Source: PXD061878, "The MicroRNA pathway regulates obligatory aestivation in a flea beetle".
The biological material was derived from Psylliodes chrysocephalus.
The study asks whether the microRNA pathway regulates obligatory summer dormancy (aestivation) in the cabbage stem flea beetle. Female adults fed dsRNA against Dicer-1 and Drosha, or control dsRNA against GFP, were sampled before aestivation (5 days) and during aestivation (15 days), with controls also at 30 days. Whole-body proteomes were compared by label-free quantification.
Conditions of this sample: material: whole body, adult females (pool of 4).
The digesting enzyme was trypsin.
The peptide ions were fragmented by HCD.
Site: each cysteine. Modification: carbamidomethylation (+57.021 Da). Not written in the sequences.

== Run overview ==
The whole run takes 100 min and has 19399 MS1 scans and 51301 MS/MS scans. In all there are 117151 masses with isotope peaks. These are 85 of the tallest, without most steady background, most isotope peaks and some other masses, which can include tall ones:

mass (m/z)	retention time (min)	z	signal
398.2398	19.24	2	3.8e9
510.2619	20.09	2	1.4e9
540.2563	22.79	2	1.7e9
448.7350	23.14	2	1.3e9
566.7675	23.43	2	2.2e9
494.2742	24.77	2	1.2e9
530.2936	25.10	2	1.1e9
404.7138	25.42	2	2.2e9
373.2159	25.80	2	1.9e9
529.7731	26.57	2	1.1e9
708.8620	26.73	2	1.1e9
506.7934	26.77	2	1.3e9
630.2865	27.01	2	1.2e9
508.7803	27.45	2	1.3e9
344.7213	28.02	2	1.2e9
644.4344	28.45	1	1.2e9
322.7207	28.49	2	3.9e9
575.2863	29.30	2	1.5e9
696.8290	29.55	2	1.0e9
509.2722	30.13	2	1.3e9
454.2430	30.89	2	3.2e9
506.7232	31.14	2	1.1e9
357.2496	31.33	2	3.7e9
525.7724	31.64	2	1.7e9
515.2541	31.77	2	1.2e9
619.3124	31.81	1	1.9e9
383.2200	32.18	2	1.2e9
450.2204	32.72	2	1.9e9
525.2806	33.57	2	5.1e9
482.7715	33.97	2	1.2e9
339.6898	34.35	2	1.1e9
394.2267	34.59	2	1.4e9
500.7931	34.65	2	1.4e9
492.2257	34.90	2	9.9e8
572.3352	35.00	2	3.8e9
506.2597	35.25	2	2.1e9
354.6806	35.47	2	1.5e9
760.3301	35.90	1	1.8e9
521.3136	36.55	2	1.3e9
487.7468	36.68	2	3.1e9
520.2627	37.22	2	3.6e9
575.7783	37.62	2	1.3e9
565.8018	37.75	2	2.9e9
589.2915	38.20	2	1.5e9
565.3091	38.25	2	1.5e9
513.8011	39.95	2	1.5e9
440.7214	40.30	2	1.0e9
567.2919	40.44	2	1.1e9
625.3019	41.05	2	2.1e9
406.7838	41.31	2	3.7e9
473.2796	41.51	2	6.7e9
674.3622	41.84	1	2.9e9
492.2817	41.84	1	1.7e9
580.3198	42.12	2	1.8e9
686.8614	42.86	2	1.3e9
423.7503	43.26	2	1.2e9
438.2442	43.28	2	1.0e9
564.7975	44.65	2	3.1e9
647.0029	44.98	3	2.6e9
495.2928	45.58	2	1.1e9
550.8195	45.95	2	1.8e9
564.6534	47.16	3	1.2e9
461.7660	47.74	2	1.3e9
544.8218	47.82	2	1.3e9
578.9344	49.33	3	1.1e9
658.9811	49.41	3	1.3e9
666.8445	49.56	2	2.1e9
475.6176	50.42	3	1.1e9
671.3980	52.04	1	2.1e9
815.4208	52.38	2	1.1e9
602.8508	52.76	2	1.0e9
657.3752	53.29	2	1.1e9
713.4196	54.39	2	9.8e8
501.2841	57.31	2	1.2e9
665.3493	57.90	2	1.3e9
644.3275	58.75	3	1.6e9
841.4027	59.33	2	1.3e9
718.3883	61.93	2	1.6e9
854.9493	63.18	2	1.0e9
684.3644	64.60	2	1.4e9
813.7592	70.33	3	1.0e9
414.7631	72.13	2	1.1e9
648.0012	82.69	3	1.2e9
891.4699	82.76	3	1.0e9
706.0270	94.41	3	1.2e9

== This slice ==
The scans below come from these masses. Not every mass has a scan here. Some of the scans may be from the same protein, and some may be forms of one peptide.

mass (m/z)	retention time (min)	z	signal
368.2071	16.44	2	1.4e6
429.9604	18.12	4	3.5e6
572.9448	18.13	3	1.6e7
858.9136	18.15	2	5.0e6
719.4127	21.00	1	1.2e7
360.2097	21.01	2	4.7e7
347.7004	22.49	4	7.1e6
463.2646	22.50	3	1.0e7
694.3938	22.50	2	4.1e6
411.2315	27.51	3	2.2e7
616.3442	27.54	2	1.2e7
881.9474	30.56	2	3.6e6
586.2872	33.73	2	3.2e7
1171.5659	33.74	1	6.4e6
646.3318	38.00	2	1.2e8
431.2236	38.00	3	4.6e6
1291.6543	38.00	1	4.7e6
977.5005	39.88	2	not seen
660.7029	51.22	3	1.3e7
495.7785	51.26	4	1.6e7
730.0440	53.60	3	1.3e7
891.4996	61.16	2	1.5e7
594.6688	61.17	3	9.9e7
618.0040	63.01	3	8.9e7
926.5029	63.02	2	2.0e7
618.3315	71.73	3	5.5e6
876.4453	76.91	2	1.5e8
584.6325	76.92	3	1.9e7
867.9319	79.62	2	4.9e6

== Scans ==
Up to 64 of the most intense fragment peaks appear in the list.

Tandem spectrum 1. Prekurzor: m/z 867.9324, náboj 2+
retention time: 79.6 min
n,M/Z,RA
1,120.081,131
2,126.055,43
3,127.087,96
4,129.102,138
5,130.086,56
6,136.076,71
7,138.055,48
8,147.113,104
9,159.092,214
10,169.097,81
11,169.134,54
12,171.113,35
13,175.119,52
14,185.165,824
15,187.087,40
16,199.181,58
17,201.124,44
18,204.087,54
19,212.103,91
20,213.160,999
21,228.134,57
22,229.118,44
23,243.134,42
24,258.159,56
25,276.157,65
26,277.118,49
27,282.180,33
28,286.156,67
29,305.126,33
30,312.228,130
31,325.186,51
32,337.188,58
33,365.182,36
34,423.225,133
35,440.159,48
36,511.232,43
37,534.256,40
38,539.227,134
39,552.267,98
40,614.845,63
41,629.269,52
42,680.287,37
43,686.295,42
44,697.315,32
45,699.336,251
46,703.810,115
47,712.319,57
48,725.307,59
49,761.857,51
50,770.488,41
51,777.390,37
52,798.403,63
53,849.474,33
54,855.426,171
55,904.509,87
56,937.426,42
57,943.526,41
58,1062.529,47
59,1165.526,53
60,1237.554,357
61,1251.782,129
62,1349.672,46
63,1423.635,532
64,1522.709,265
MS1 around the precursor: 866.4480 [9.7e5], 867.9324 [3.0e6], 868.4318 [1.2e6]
First choice: VIVWN[Ammonia-loss]GPMGVFEFEK (fair)
Explained peaks:
- immonium F, 120.081
- y1-H2O, 129.102
- y1-NH3, 130.086
- y1, 147.113
- immonium W, 159.092
- a2, 185.165
- b2, 213.160
- VW-CO internal, 258.159
- y2, 276.157
- FE internal, 277.118
- VW internal, 286.156
- b3, 312.228
- y3, 423.225
- y4-H2O, 534.256
- y4, 552.267
- y5, 699.336
- y12-NH3(2+), 703.810
- y12(2+), 712.319
- y13(2+), 761.857
- y6, 798.403
- y7, 855.426
- y11, 1237.554
- y12, 1423.635
- y13, 1522.709

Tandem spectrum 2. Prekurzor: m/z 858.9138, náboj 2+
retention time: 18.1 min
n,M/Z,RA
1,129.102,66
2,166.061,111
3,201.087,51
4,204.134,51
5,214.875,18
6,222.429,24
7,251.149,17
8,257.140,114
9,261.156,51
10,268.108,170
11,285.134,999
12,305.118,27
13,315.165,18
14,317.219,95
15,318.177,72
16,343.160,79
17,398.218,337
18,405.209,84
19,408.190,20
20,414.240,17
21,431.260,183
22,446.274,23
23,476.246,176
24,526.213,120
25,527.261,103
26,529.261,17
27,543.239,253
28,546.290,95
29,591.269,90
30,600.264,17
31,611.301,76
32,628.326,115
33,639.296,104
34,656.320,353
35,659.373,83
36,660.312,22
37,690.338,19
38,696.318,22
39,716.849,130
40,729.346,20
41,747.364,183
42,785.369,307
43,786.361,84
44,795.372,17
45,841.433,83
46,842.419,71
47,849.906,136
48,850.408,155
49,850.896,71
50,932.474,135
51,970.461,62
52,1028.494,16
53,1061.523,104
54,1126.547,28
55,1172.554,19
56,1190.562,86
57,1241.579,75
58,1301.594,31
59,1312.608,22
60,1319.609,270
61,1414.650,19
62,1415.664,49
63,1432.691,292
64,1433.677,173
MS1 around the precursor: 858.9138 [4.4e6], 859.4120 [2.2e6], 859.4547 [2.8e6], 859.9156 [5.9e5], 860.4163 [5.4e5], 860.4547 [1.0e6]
First choice: FHIEEEGKGVDASGNK (firm)
Explained peaks:
- y1-H2O, 129.102
- HI internal, 251.149
- a2, 257.140
- y2, 261.156
- b2, 285.134
- EGK internal, 315.165
- y3, 318.177
- GVDA internal, 343.160
- b3, 398.218
- y4, 405.209
- y5, 476.246
- b4, 527.261
- y6, 591.269
- y13(2+), 660.312
- y7, 690.338
- y14(2+), 716.849
- y8-H2O, 729.346
- y8, 747.364
- y15(2+), 785.369
- precursor-H2O(2+), 849.906
- precursor-H2O(2+)+i, 850.408
- y10, 932.474
- b8, 970.461
- y11, 1061.523
- b10, 1126.547
- y12-H2O, 1172.554
- y12, 1190.562
- b11, 1241.579
- y13-H2O, 1301.594
- b12, 1312.608
- y13, 1319.609
- y14-NH3, 1415.664
- y14, 1432.691

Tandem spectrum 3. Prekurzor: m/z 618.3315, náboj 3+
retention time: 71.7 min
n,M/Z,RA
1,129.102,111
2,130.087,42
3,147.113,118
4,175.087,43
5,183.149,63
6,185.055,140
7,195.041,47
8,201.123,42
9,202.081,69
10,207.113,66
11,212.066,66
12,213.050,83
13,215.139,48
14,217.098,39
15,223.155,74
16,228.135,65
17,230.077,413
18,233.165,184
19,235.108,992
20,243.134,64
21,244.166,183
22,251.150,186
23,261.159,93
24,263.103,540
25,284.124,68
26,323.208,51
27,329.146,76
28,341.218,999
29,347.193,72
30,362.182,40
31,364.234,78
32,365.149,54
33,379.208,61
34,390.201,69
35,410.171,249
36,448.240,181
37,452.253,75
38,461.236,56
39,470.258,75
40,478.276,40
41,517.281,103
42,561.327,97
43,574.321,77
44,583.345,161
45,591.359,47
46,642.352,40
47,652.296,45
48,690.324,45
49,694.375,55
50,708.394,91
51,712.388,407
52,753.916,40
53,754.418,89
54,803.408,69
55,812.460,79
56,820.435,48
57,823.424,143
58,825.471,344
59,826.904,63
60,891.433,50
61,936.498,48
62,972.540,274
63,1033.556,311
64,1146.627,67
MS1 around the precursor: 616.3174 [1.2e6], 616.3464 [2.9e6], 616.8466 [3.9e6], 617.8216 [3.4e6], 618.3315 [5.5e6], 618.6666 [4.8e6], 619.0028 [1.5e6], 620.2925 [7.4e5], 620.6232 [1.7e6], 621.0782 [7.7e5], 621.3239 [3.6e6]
First choice: NN[Deamidated]VQIHLPLDFITAEK (fair); or N[Deamidated]NVQIHLPLDFITAEK (speculative)
Too few site-determining ions to place the modification firmly.
Explained peaks (top candidate):
- y1-H2O, 129.102
- y1-NH3, 130.087
- y1, 147.113
- a2, 202.081
- b2-H2O, 212.066
- b2-NH3, 213.050
- b2, 230.077
- b3, 329.146
- VQI internal, 341.218
- y3, 347.193
- IHL internal, 364.234
- QIH internal, 379.208
- y4, 448.240
- VQIH internal, 478.276
- y9(2+), 517.281
- y5, 561.327
- y11(2+), 642.352
- b6-NH3, 690.324
- b12-H2O(2+), 694.375
- y6, 708.394
- y13-NH3(2+), 754.418
- b7-NH3, 803.408
- y14(2+), 812.460
- b7, 820.435
- y7, 823.424
- y8, 936.498
- y9, 1033.556
- y10, 1146.627

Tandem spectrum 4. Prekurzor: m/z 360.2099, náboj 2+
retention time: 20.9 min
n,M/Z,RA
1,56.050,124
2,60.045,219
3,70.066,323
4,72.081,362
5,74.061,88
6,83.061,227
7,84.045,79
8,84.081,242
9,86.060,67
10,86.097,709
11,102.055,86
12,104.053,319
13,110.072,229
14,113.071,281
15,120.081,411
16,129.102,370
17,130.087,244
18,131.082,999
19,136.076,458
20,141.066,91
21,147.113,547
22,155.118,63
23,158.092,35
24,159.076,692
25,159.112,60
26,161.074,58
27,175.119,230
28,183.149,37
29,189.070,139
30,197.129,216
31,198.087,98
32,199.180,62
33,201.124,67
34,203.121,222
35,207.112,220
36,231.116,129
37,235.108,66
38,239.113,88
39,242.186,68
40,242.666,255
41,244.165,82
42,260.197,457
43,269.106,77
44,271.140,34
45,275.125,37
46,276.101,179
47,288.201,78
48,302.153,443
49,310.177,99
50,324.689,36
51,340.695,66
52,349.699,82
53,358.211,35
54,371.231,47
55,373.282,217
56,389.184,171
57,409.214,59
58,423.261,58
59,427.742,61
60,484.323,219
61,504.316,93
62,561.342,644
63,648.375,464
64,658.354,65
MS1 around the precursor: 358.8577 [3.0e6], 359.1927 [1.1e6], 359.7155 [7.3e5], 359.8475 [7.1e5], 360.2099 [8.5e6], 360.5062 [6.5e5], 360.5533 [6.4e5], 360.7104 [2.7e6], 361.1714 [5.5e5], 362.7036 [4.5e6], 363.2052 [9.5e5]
First choice: ASGMLLK (firm)
Explained peaks:
- immonium S, 60.045
- immonium K-NH3, 84.081
- immonium L/I, 86.097
- immonium M, 104.053
- y1-H2O, 129.102
- y1-NH3, 130.087
- a2, 131.082
- b2-H2O, 141.066
- y1, 147.113
- b2, 159.076
- GM-CO internal, 161.074
- GM internal, 189.070
- b3-H2O, 198.087
- y2-H2O, 242.186
- y2, 260.197
- SGM internal, 276.101
- GML internal, 302.153
- y6(2+), 324.689
- y3, 373.282
- SGML internal, 389.184
- y4, 504.316
- y5, 561.342
- y6, 648.375

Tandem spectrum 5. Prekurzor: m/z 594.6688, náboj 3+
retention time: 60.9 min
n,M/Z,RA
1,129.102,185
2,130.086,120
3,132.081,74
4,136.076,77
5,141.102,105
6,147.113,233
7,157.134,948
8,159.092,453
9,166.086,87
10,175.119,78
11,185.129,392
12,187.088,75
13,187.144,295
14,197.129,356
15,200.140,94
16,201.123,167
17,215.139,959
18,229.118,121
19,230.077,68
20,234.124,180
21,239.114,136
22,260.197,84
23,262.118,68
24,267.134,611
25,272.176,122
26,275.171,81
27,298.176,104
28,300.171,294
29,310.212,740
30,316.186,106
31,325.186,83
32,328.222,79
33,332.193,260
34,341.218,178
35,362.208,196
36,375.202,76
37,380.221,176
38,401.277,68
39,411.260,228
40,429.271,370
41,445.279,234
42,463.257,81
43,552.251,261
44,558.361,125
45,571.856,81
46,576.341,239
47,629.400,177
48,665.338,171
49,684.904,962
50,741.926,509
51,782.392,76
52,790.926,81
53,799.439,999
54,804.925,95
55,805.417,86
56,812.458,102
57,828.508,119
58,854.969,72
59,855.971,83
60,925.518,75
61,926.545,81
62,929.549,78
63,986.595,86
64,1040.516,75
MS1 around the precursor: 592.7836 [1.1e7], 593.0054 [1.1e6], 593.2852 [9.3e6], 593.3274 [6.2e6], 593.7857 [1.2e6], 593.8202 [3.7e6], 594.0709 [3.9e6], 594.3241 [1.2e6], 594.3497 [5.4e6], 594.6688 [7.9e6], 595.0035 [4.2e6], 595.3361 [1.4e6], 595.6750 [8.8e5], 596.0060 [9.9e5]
First choice: ALDNPERPFLAILGGAK (firm)
Explained peaks:
- y1-H2O, 129.102
- y1-NH3, 130.086
- y1, 147.113
- a2, 157.134
- b2, 185.129
- y2-H2O, 200.140
- y2-NH3, 201.123
- y3, 275.171
- y4, 332.193
- ILGG internal, 341.218
- y5, 445.279
- y6, 558.361
- y11(2+), 571.856
- y7, 629.400
- y13(2+), 684.904
- y14(2+), 741.926
- y15-NH3(2+), 790.926
- y15(2+), 799.439
- y10, 986.595
- b9, 1040.516

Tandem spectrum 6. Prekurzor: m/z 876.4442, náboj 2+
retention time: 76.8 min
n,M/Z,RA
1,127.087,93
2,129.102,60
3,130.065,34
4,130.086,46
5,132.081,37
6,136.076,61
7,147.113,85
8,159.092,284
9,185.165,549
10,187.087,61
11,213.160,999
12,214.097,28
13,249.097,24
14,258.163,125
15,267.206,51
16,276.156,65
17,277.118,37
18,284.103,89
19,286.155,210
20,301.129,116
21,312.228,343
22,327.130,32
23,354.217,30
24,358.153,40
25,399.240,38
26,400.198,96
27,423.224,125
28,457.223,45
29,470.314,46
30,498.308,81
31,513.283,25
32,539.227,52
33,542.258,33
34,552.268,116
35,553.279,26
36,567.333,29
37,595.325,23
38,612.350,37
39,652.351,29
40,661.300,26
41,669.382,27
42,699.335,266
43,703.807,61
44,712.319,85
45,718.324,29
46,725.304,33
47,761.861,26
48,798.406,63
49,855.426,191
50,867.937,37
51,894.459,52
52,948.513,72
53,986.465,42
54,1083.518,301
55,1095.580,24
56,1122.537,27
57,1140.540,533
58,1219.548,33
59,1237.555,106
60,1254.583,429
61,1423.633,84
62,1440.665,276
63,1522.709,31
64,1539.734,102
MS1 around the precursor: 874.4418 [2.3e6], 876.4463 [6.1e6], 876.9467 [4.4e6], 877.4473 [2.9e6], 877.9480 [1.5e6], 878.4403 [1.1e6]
First choice: VIVWNGPMGVFEFEK (firm)
Explained peaks:
- y1-H2O, 129.102
- y1-NH3, 130.086
- y1, 147.113
- immonium W, 159.092
- a2, 185.165
- b2, 213.160
- y2, 276.156
- FE internal, 277.118
- VW internal, 286.155
- WN internal, 301.129
- b3, 312.228
- WNG internal, 358.153
- IVW internal, 399.240
- VWN internal, 400.198
- y3, 423.224
- VWNG internal, 457.223
- a4, 470.314
- b4, 498.308
- IVWN internal, 513.283
- y9(2+), 542.258
- y4, 552.268
- b5-NH3, 595.325
- b5, 612.350
- b6-NH3, 652.351
- PMGVFE internal, 661.300
- y5, 699.335
- y12-NH3(2+), 712.319
- y13-NH3(2+), 761.861
- y6, 798.406
- y7, 855.426
- precursor-NH3(2+), 867.937
- y8, 986.465
- y9, 1083.518
- y10-H2O, 1122.537
- y10, 1140.540
- y11-NH3, 1237.555
- y11, 1254.583
- y12-NH3, 1423.633
- y12, 1440.665
- y13-NH3, 1522.709
- y13, 1539.734

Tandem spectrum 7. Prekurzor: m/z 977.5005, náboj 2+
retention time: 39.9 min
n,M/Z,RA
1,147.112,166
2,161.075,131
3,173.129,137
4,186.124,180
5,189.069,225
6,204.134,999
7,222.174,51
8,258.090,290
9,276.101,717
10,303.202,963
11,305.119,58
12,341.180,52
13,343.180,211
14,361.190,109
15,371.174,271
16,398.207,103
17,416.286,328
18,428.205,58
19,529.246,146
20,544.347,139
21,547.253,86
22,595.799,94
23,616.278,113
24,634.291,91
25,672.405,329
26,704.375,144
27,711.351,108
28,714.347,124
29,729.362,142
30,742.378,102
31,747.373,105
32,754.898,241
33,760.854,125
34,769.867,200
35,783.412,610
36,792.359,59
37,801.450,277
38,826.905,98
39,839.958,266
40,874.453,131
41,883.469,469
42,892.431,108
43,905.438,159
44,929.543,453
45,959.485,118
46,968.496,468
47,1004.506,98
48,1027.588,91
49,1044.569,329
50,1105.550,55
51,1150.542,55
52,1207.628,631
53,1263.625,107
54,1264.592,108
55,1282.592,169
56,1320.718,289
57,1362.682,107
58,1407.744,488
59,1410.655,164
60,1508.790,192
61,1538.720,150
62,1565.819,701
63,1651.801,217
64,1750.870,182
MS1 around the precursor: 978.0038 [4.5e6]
First choice: GMSIGTSLYDKEGAQIVGK (firm)
Explained peaks:
- y1, 147.112
- a2, 161.075
- y2-H2O, 186.124
- b2, 189.069
- y2, 204.134
- b3-H2O, 258.090
- b3, 276.101
- y3, 303.202
- b4-H2O, 371.174
- y4, 416.286
- b6-H2O, 529.246
- y5, 544.347
- b6, 547.253
- y11-NH3(2+), 595.799
- b7-H2O, 616.278
- b7, 634.291
- y7, 672.405
- y13(2+), 704.375
- b8-H2O, 729.362
- b8, 747.373
- y14(2+), 754.898
- b15-H2O(2+), 760.854
- b15(2+), 769.867
- y15(2+), 783.412
- y8, 801.450
- y16(2+), 839.958
- y17-H2O(2+), 874.453
- y17(2+), 883.469
- b9-H2O, 892.431
- y9, 929.543
- precursor-H2O(2+), 968.496
- y10, 1044.569
- y11, 1207.628
- b12-H2O, 1264.592
- b12, 1282.592
- y12, 1320.718
- y13, 1407.744
- b14, 1410.655
- y14, 1508.790
- b15, 1538.720
- y15, 1565.819
- b16, 1651.801
- b17, 1750.870

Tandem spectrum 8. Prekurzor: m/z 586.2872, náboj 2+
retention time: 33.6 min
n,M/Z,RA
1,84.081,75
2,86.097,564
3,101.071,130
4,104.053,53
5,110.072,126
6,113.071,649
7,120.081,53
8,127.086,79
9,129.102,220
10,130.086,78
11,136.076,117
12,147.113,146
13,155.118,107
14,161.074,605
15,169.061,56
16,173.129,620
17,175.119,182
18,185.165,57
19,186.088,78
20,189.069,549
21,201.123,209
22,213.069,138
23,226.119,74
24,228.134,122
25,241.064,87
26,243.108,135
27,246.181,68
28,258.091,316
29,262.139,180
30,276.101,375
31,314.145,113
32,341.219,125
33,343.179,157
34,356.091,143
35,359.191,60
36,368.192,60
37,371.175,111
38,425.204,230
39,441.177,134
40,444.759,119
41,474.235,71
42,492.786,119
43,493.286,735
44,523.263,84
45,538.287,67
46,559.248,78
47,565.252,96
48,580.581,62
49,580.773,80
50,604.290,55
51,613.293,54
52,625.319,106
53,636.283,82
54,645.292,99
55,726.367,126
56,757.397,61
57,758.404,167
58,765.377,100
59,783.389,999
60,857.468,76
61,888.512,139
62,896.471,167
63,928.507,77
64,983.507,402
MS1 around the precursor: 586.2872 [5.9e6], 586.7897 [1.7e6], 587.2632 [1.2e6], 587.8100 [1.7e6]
Relative to scan 7, this peptide measures about 782.43 Da lighter. The peaks in common include scan 7's b2, b3 and y1. Moved by the same mass: that scan's y10 to 262.139 (y2 here), y11 to 425.204 (y3 here), y12 to 538.287 (y4 here), y13 to 625.319 (y5 here), y14 to 726.367 (y6 here).
First choice: GMSIGTSLYDK (firm)
Explained peaks:
- immonium K-NH3, 84.081
- immonium L/I, 86.097
- immonium M, 104.053
- y1-H2O, 129.102
- y1-NH3, 130.086
- immonium Y, 136.076
- y1, 147.113
- a2, 161.074
- SI-CO internal, 173.129
- b2, 189.069
- SI internal, 201.123
- b3-H2O, 258.091
- y2, 262.139
- b3, 276.101
- SIGT internal, 359.191
- b4-H2O, 371.175
- y3, 425.204
- y4, 538.287
- y5, 625.319
- y6, 726.367
- y7-H2O, 765.377
- y7, 783.389
- y8, 896.471
- y9, 983.507

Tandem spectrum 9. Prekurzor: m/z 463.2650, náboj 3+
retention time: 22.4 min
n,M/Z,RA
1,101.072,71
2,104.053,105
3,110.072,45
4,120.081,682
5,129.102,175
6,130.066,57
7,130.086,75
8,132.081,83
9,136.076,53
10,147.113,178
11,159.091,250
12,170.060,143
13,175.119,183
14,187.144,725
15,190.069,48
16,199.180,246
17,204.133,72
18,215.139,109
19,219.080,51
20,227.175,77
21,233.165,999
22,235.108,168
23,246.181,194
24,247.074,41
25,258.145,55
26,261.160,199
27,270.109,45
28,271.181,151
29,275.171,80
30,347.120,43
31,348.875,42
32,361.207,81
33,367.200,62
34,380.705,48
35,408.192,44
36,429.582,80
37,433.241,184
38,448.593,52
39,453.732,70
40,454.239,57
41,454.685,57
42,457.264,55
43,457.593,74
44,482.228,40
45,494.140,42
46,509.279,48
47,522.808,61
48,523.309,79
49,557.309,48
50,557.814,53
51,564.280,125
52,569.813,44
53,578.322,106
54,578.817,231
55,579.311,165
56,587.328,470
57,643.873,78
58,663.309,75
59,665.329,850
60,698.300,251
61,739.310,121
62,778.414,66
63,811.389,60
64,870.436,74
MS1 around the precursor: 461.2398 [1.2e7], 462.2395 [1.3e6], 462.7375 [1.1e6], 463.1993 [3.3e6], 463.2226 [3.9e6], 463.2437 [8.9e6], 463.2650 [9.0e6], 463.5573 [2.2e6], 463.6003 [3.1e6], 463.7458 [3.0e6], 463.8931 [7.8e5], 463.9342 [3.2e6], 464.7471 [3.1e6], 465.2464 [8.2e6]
First choice: TIEAFREPLRR (firm)
Explained peaks:
- immonium F, 120.081
- y1, 175.119
- a2, 187.144
- b2, 215.139
- y4(2+), 271.181
- y8(3+), 348.875
- y10(3+), 429.582
- precursor-H2O(3+), 457.264
- precursor-NH3(3+), 457.593
- y8(2+), 522.808
- y8(2+)+i, 523.309
- y9-H2O(2+), 578.322
- y9-NH3(2+), 578.817
- y9(2+), 587.328
- y10(2+), 643.873

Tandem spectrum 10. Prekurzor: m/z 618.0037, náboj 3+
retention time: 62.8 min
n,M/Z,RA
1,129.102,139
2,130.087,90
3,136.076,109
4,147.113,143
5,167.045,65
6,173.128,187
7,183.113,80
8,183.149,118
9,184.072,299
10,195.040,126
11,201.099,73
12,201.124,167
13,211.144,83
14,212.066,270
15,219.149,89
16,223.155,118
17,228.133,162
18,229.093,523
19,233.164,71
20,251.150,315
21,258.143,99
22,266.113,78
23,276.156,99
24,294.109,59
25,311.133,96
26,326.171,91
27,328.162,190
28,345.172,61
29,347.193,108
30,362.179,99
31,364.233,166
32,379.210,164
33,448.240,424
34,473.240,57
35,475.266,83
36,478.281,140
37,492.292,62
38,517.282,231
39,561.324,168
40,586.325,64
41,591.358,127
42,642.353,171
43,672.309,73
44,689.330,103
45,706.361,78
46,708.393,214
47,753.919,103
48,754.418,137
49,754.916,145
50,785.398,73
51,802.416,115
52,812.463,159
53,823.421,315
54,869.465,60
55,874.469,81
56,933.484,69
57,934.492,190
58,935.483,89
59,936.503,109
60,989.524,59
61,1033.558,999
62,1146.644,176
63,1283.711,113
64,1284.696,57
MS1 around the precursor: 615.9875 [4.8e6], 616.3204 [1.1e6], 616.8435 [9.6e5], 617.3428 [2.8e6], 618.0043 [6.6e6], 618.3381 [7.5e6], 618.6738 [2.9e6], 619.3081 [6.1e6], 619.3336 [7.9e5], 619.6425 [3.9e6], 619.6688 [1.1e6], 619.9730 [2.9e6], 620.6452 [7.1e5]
First choice: NNVQIHLPLDFITAEK (firm)
Explained peaks:
- y1-H2O, 129.102
- y1-NH3, 130.087
- y1, 147.113
- LP-CO internal, 183.149
- a2, 201.099
- LP internal, 211.144
- b2-NH3, 212.066
- IH-CO internal, 223.155
- VQ internal, 228.133
- b2, 229.093
- IH internal, 251.150
- y2-H2O, 258.143
- y2, 276.156
- b3-NH3, 311.133
- PLD internal, 326.171
- b3, 328.162
- b6-NH3(2+), 345.172
- y3, 347.193
- IHL internal, 364.233
- QIH internal, 379.210
- y4, 448.240
- PLDF internal, 473.240
- VQIH internal, 478.281
- QIHL internal, 492.292
- y9(2+), 517.282
- y5, 561.324
- PLDFI internal, 586.325
- y11(2+), 642.353
- b6-NH3, 689.330
- b6, 706.361
- y6, 708.393
- y13-H2O(2+), 753.919
- y13-NH3(2+), 754.418
- y13-NH3(2+)+i, 754.916
- b7-NH3, 802.416
- y14(2+), 812.463
- y7, 823.421
- y8, 936.503
- y9, 1033.558
- y10, 1146.644
- y11, 1283.711

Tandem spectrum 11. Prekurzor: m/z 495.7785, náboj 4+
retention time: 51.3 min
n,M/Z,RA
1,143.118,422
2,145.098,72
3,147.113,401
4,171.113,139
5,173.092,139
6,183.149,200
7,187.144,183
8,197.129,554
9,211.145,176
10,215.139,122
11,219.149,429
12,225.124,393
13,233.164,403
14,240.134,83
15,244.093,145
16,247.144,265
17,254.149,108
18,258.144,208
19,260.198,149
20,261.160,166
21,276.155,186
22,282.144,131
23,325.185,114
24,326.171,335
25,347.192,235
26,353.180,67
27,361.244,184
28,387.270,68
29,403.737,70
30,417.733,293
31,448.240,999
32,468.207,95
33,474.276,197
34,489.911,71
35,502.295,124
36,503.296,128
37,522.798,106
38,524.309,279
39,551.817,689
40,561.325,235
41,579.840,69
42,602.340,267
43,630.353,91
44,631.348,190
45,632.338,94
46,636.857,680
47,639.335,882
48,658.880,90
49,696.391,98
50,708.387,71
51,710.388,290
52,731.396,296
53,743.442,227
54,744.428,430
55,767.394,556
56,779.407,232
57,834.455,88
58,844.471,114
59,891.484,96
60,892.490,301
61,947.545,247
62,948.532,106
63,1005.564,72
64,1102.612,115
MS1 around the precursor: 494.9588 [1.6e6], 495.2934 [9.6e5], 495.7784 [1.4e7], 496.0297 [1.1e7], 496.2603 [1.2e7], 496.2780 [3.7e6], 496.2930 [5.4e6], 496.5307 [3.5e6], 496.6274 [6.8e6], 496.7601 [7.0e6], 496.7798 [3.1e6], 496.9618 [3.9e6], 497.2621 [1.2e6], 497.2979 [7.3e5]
Compared with scan 10, the neutral mass is about 128.10 Da heavier. The peaks in common include that scan's y1, y2, y3, y4, y5 and y6. Moved by the same mass: scan 10's b6 to 834.455 (b7 here).
First choice: KNNVQIHLPLDFITAEK (firm)
Explained peaks:
- y1, 147.113
- y2-H2O, 258.144
- y2, 276.155
- PLD internal, 326.171
- y3, 347.192
- b7(2+), 417.733
- y4, 448.240
- b8(2+), 474.276
- b9(2+), 522.798
- y5, 561.325
- b11(2+), 636.857
- y6, 708.387
- b12(2+), 710.388
- b7, 834.455
- b15-NH3(2+), 844.471
- b8, 947.545

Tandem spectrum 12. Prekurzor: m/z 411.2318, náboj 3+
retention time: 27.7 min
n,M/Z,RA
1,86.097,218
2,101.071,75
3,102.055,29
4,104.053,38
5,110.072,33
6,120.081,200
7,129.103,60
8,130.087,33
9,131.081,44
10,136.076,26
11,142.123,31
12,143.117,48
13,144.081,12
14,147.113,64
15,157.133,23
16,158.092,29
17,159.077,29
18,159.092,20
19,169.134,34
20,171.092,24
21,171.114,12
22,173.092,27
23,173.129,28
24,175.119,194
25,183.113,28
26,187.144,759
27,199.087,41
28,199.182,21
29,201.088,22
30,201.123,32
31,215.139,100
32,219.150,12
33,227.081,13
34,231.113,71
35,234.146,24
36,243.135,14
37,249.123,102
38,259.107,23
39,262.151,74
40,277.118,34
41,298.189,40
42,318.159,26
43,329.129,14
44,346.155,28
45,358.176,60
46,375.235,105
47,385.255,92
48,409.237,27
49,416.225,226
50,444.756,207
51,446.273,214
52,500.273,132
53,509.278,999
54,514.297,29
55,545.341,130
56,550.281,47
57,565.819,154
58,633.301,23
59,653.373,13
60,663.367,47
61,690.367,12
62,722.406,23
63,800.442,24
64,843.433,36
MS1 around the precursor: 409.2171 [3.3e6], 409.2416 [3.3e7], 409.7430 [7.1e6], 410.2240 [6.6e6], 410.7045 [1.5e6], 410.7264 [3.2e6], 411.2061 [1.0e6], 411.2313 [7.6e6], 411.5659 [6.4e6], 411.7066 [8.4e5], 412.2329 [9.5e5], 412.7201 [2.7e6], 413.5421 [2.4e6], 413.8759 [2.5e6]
Against scan 9, this peptide measures about 156.10 Da lighter. Shared peaks include scan 9's b2 and y1. Shifted by that mass, divided by the ion's charge: that scan's y8(2+) to 444.756 (y7(2+) here), y9(2+) to 509.278 (y8(2+) here), y10(2+) to 565.819 (y9(2+) here).
First choice: TIEAFREPLR (firm)
Explained peaks:
- immonium L/I, 86.097
- immonium E, 102.055
- immonium F, 120.081
- y1-NH3, 158.092
- EA-CO internal, 173.092
- y1, 175.119
- a2, 187.144
- EA internal, 201.088
- b2, 215.139
- IE internal, 243.135
- y3, 385.255
- y6(2+), 409.237
- y7(2+), 444.756
- y8-H2O(2+), 500.273
- y8(2+), 509.278
- y4, 514.297
- y9(2+), 565.819
- y5-NH3, 653.373
- y6-NH3, 800.442

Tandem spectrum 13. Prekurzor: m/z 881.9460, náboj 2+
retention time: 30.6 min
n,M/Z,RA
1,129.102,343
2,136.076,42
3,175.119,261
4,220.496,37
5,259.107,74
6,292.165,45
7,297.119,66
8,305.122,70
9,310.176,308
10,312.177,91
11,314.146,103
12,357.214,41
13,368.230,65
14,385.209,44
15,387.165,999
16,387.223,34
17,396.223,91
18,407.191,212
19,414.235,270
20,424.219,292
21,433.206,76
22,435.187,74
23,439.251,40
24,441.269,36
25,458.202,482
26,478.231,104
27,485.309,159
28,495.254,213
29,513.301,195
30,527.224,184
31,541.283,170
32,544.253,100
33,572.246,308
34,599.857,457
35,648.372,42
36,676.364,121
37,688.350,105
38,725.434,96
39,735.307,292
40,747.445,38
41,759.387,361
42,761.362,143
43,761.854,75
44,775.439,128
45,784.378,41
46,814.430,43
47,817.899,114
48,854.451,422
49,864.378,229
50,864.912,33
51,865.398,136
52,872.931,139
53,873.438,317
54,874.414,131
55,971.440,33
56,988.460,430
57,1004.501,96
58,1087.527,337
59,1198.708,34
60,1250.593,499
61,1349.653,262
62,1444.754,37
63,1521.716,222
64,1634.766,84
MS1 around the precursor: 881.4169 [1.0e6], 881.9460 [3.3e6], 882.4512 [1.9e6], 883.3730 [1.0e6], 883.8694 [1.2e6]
First choice: KLGDVYVNDAFGTAHR (firm)
Explained peaks:
- immonium Y, 136.076
- y1, 175.119
- y2, 312.177
- LGDV internal, 385.209
- b4-H2O, 396.223
- b4, 414.235
- GDVY internal, 435.187
- a5, 485.309
- b5, 513.301
- y5, 541.283
- a6, 648.372
- b6, 676.364
- y6, 688.350
- y7, 759.387
- y14(2+), 761.362
- b7, 775.439
- y15(2+), 817.899
- precursor-H2O(2+), 872.931
- precursor-NH3(2+), 873.438
- y8, 874.414
- y9-NH3, 971.440
- y9, 988.460
- b9, 1004.501
- y10, 1087.527
- y11, 1250.593
- y12, 1349.653
- y14, 1521.716
- y15, 1634.766

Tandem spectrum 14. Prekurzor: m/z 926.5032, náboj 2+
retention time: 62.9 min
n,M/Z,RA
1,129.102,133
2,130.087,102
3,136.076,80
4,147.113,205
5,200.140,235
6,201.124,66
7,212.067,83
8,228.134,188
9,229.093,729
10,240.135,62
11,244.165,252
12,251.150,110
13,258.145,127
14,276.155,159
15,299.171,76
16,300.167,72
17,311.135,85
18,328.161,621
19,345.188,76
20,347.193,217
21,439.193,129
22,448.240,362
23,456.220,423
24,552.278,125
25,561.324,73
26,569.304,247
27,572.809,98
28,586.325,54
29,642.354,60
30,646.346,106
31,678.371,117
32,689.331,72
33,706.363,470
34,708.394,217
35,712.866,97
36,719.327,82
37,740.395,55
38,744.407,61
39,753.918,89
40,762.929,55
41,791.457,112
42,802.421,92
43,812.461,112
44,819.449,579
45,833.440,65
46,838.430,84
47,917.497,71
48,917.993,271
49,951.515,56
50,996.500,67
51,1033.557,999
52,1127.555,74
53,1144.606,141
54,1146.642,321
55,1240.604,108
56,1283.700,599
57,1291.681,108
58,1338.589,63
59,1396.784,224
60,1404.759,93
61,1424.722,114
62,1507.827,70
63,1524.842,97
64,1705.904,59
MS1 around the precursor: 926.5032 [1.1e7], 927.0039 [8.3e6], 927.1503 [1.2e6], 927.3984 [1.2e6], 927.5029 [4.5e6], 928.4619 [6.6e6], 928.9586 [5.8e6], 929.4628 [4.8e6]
The same neutral mass as scan 10, in a different charge state and at about the same time. The peaks in common include that scan's y4, y5, y6, y9, y10, y11, y11(2+) and y14(2+).
First choice: NNVQIHLPLDFITAEK (firm)
Explained peaks:
- y1-H2O, 129.102
- y1-NH3, 130.087
- y1, 147.113
- VQ-CO internal, 200.140
- b2-NH3, 212.067
- VQ internal, 228.134
- b2, 229.093
- IH internal, 251.150
- y2-H2O, 258.145
- y2, 276.155
- a3, 300.167
- b3-NH3, 311.135
- b3, 328.161
- y3, 347.193
- b4-NH3, 439.193
- y4, 448.240
- b4, 456.220
- b5-NH3, 552.278
- y5, 561.324
- b5, 569.304
- b10(2+), 572.809
- PLDFI internal, 586.325
- y11(2+), 642.354
- b11(2+), 646.346
- a6, 678.371
- b6-NH3, 689.331
- b6, 706.363
- y6, 708.394
- b13-H2O(2+), 744.407
- y13-H2O(2+), 753.918
- y13(2+), 762.929
- a7, 791.457
- b7-NH3, 802.421
- y14(2+), 812.461
- b7, 819.449
- precursor-H2O(2+), 917.497
- precursor-NH3(2+), 917.993
- y9, 1033.557
- b10, 1144.606
- y10, 1146.642
- y11, 1283.700
- b11, 1291.681
- y12, 1396.784
- b12, 1404.759
- y13-NH3, 1507.827
- y13, 1524.842
- b15, 1705.904

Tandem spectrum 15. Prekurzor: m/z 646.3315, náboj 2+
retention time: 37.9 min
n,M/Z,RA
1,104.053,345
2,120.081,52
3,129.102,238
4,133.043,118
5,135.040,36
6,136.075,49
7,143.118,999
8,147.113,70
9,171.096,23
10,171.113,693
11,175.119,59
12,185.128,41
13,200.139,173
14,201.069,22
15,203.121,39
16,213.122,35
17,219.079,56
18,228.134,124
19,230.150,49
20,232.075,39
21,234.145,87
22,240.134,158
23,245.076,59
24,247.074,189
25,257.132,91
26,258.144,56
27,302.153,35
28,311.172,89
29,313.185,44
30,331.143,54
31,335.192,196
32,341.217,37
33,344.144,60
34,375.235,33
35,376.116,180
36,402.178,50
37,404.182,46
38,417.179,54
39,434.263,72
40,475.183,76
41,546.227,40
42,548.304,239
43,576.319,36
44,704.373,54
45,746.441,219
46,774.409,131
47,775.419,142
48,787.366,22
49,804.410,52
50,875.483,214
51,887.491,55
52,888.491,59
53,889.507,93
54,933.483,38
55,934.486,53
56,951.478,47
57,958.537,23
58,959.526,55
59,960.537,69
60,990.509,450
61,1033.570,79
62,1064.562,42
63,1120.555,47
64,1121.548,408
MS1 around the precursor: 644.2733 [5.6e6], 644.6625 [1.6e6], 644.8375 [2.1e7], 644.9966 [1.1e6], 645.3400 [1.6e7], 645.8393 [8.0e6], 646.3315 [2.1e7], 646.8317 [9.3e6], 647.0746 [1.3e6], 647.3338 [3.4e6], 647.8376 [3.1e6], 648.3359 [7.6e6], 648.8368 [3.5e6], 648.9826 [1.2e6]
First choice: AVMDEVVNVTSK (firm)
Explained peaks:
- immonium M, 104.053
- y1-H2O, 129.102
- a2, 143.118
- y1, 147.113
- b2, 171.113
- MD-CO internal, 219.079
- y2, 234.145
- DE internal, 245.076
- MD internal, 247.074
- b3, 302.153
- VVN internal, 313.185
- y3, 335.192
- DEV internal, 344.144
- MDE internal, 376.116
- b4, 417.179
- y4, 434.263
- VMDE internal, 475.183
- b5, 546.227
- y5, 548.304
- y7, 746.441
- y8, 875.483
- y9, 990.509
- y10, 1121.548

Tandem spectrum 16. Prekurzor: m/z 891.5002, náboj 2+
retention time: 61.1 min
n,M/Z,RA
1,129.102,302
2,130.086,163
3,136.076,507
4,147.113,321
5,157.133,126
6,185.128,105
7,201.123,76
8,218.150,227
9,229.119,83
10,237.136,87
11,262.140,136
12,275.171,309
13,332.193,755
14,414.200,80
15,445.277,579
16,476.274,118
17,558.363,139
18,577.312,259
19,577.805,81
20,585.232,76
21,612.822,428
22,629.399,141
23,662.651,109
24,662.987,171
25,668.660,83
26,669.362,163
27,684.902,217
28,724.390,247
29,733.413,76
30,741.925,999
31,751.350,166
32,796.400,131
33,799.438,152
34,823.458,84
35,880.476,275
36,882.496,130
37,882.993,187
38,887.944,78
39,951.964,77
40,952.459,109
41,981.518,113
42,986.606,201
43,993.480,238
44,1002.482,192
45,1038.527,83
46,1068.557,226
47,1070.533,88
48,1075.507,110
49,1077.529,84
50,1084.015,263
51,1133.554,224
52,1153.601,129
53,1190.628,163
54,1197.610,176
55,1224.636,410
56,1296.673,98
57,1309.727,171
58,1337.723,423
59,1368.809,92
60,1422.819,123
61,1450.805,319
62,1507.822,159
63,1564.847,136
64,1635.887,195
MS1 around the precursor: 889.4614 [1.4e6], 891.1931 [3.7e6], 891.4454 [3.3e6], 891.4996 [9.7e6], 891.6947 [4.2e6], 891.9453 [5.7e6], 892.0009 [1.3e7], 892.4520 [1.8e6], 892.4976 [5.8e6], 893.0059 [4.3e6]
The same neutral mass as scan 5, at another charge and at about the same time. Recurring here: scan 5's y4, y5, y6, y7, y10, y13(2+), y14(2+) and y15(2+).
First choice: ALDNPERPFLAILGGAK (firm)
Explained peaks:
- y1-H2O, 129.102
- y1-NH3, 130.086
- y1, 147.113
- a2, 157.133
- b2, 185.128
- y2-NH3, 201.123
- y2, 218.150
- LD internal, 229.119
- y3, 275.171
- y4, 332.193
- b4, 414.200
- y5, 445.277
- y6, 558.363
- b11(2+), 612.822
- y7, 629.399
- b12(2+), 669.362
- y13(2+), 684.902
- y14-NH3(2+), 733.413
- y14(2+), 741.925
- b7, 796.400
- y15(2+), 799.438
- precursor-H2O(2+), 882.496
- precursor-NH3(2+), 882.993
- y10, 986.606
- b10, 1153.601
- b11, 1224.636
- a12, 1309.727
- b12, 1337.723
- y13, 1368.809
- a13, 1422.819
- b13, 1450.805
- b14, 1507.822
- b15, 1564.847
- b16, 1635.887

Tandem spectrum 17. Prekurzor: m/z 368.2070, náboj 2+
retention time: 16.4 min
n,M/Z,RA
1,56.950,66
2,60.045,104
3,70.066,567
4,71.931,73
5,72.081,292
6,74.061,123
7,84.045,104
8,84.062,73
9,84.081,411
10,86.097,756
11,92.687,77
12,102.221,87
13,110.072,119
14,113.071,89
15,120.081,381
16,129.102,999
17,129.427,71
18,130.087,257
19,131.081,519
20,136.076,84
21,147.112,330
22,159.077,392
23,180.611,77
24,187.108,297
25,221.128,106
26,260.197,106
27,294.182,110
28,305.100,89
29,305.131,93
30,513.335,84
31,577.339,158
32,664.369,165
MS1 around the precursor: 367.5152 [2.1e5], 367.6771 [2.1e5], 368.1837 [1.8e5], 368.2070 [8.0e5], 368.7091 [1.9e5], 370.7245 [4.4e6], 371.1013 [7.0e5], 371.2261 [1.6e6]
Against scan 4, this peptide measures about 15.99 Da heavier. Recurring here: that scan's b2, y1 and y2. Moved by the same mass: scan 4's y5 to 577.339, y6 to 664.369.
First choice: ASGM[Oxidation]LLK (firm)
Explained peaks:
- immonium S, 60.045
- immonium K-NH3, 84.081
- immonium L/I, 86.097
- y1-H2O, 129.102
- y1-NH3, 130.087
- a2, 131.081
- y1, 147.112
- b2, 159.077
- y2, 260.197
- y5, 577.339
- y6, 664.369

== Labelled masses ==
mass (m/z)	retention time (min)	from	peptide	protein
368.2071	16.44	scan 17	ASGM[Oxidation]LLK	Phosphoglycerate kinase (A0A9P0D9P9)
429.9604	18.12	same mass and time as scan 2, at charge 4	FHIEEEGKGVDASGNK	Phosphoglycerate kinase (A0A9P0D9P9)
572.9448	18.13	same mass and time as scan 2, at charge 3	FHIEEEGKGVDASGNK	Phosphoglycerate kinase (A0A9P0D9P9)
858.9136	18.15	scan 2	FHIEEEGKGVDASGNK	Phosphoglycerate kinase (A0A9P0D9P9)
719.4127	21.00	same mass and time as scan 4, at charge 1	ASGMLLK	Phosphoglycerate kinase (A0A9P0D9P9)
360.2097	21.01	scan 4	ASGMLLK	Phosphoglycerate kinase (A0A9P0D9P9)
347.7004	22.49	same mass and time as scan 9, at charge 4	TIEAFREPLRR	Phosphoglycerate kinase (A0A9P0D9P9)
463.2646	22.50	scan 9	TIEAFREPLRR	Phosphoglycerate kinase (A0A9P0D9P9)
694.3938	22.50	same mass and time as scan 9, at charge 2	TIEAFREPLRR	Phosphoglycerate kinase (A0A9P0D9P9)
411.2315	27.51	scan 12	TIEAFREPLR	Phosphoglycerate kinase (A0A9P0D9P9)
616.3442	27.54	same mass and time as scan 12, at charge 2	TIEAFREPLR	Phosphoglycerate kinase (A0A9P0D9P9)
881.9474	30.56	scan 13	KLGDVYVNDAFGTAHR	Phosphoglycerate kinase (A0A9P0D9P9)
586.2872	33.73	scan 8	GMSIGTSLYDK	Phosphoglycerate kinase (A0A9P0D9P9)
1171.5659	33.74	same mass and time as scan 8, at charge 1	GMSIGTSLYDK	Phosphoglycerate kinase (A0A9P0D9P9)
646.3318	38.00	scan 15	AVMDEVVNVTSK	Phosphoglycerate kinase (A0A9P0D9P9)
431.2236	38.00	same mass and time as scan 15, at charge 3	AVMDEVVNVTSK	Phosphoglycerate kinase (A0A9P0D9P9)
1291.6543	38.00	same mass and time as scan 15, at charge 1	AVMDEVVNVTSK	Phosphoglycerate kinase (A0A9P0D9P9)
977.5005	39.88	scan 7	GMSIGTSLYDKEGAQIVGK	Phosphoglycerate kinase (A0A9P0D9P9)
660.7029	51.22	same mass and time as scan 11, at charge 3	KNNVQIHLPLDFITAEK	Phosphoglycerate kinase (A0A9P0D9P9)
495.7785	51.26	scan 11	KNNVQIHLPLDFITAEK	Phosphoglycerate kinase (A0A9P0D9P9)
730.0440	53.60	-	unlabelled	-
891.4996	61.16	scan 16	ALDNPERPFLAILGGAK	Phosphoglycerate kinase (A0A9P0D9P9)
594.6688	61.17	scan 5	ALDNPERPFLAILGGAK	Phosphoglycerate kinase (A0A9P0D9P9)
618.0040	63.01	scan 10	NNVQIHLPLDFITAEK	Phosphoglycerate kinase (A0A9P0D9P9)
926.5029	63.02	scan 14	NNVQIHLPLDFITAEK	Phosphoglycerate kinase (A0A9P0D9P9)
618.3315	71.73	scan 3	NN[Deamidated]VQIHLPLDFITAEK (site uncertain)	Phosphoglycerate kinase (A0A9P0D9P9)
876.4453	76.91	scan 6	VIVWNGPMGVFEFEK	Phosphoglycerate kinase (A0A9P0D9P9)
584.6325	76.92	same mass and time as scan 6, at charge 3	VIVWNGPMGVFEFEK	Phosphoglycerate kinase (A0A9P0D9P9)
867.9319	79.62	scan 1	VIVWN[Ammonia-loss]GPMGVFEFEK (uncertain)	Phosphoglycerate kinase (A0A9P0D9P9), if the peptide is right

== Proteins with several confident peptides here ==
- Scans 2, 3, 4, 5, 6, 7, 8, 9, 10, 11, 12, 13, 14, 15, 16 and 17: 12 peptides of Phosphoglycerate kinase (PSYICH_LOCUS11783, A0A9P0D9P9). These scans cover residues 151-166, 183-198, 212-218, 227-243, 277-295, 302-318, 347-357, 360-374 and 381-392 of its 444 residues. Scan 1 may belong here too.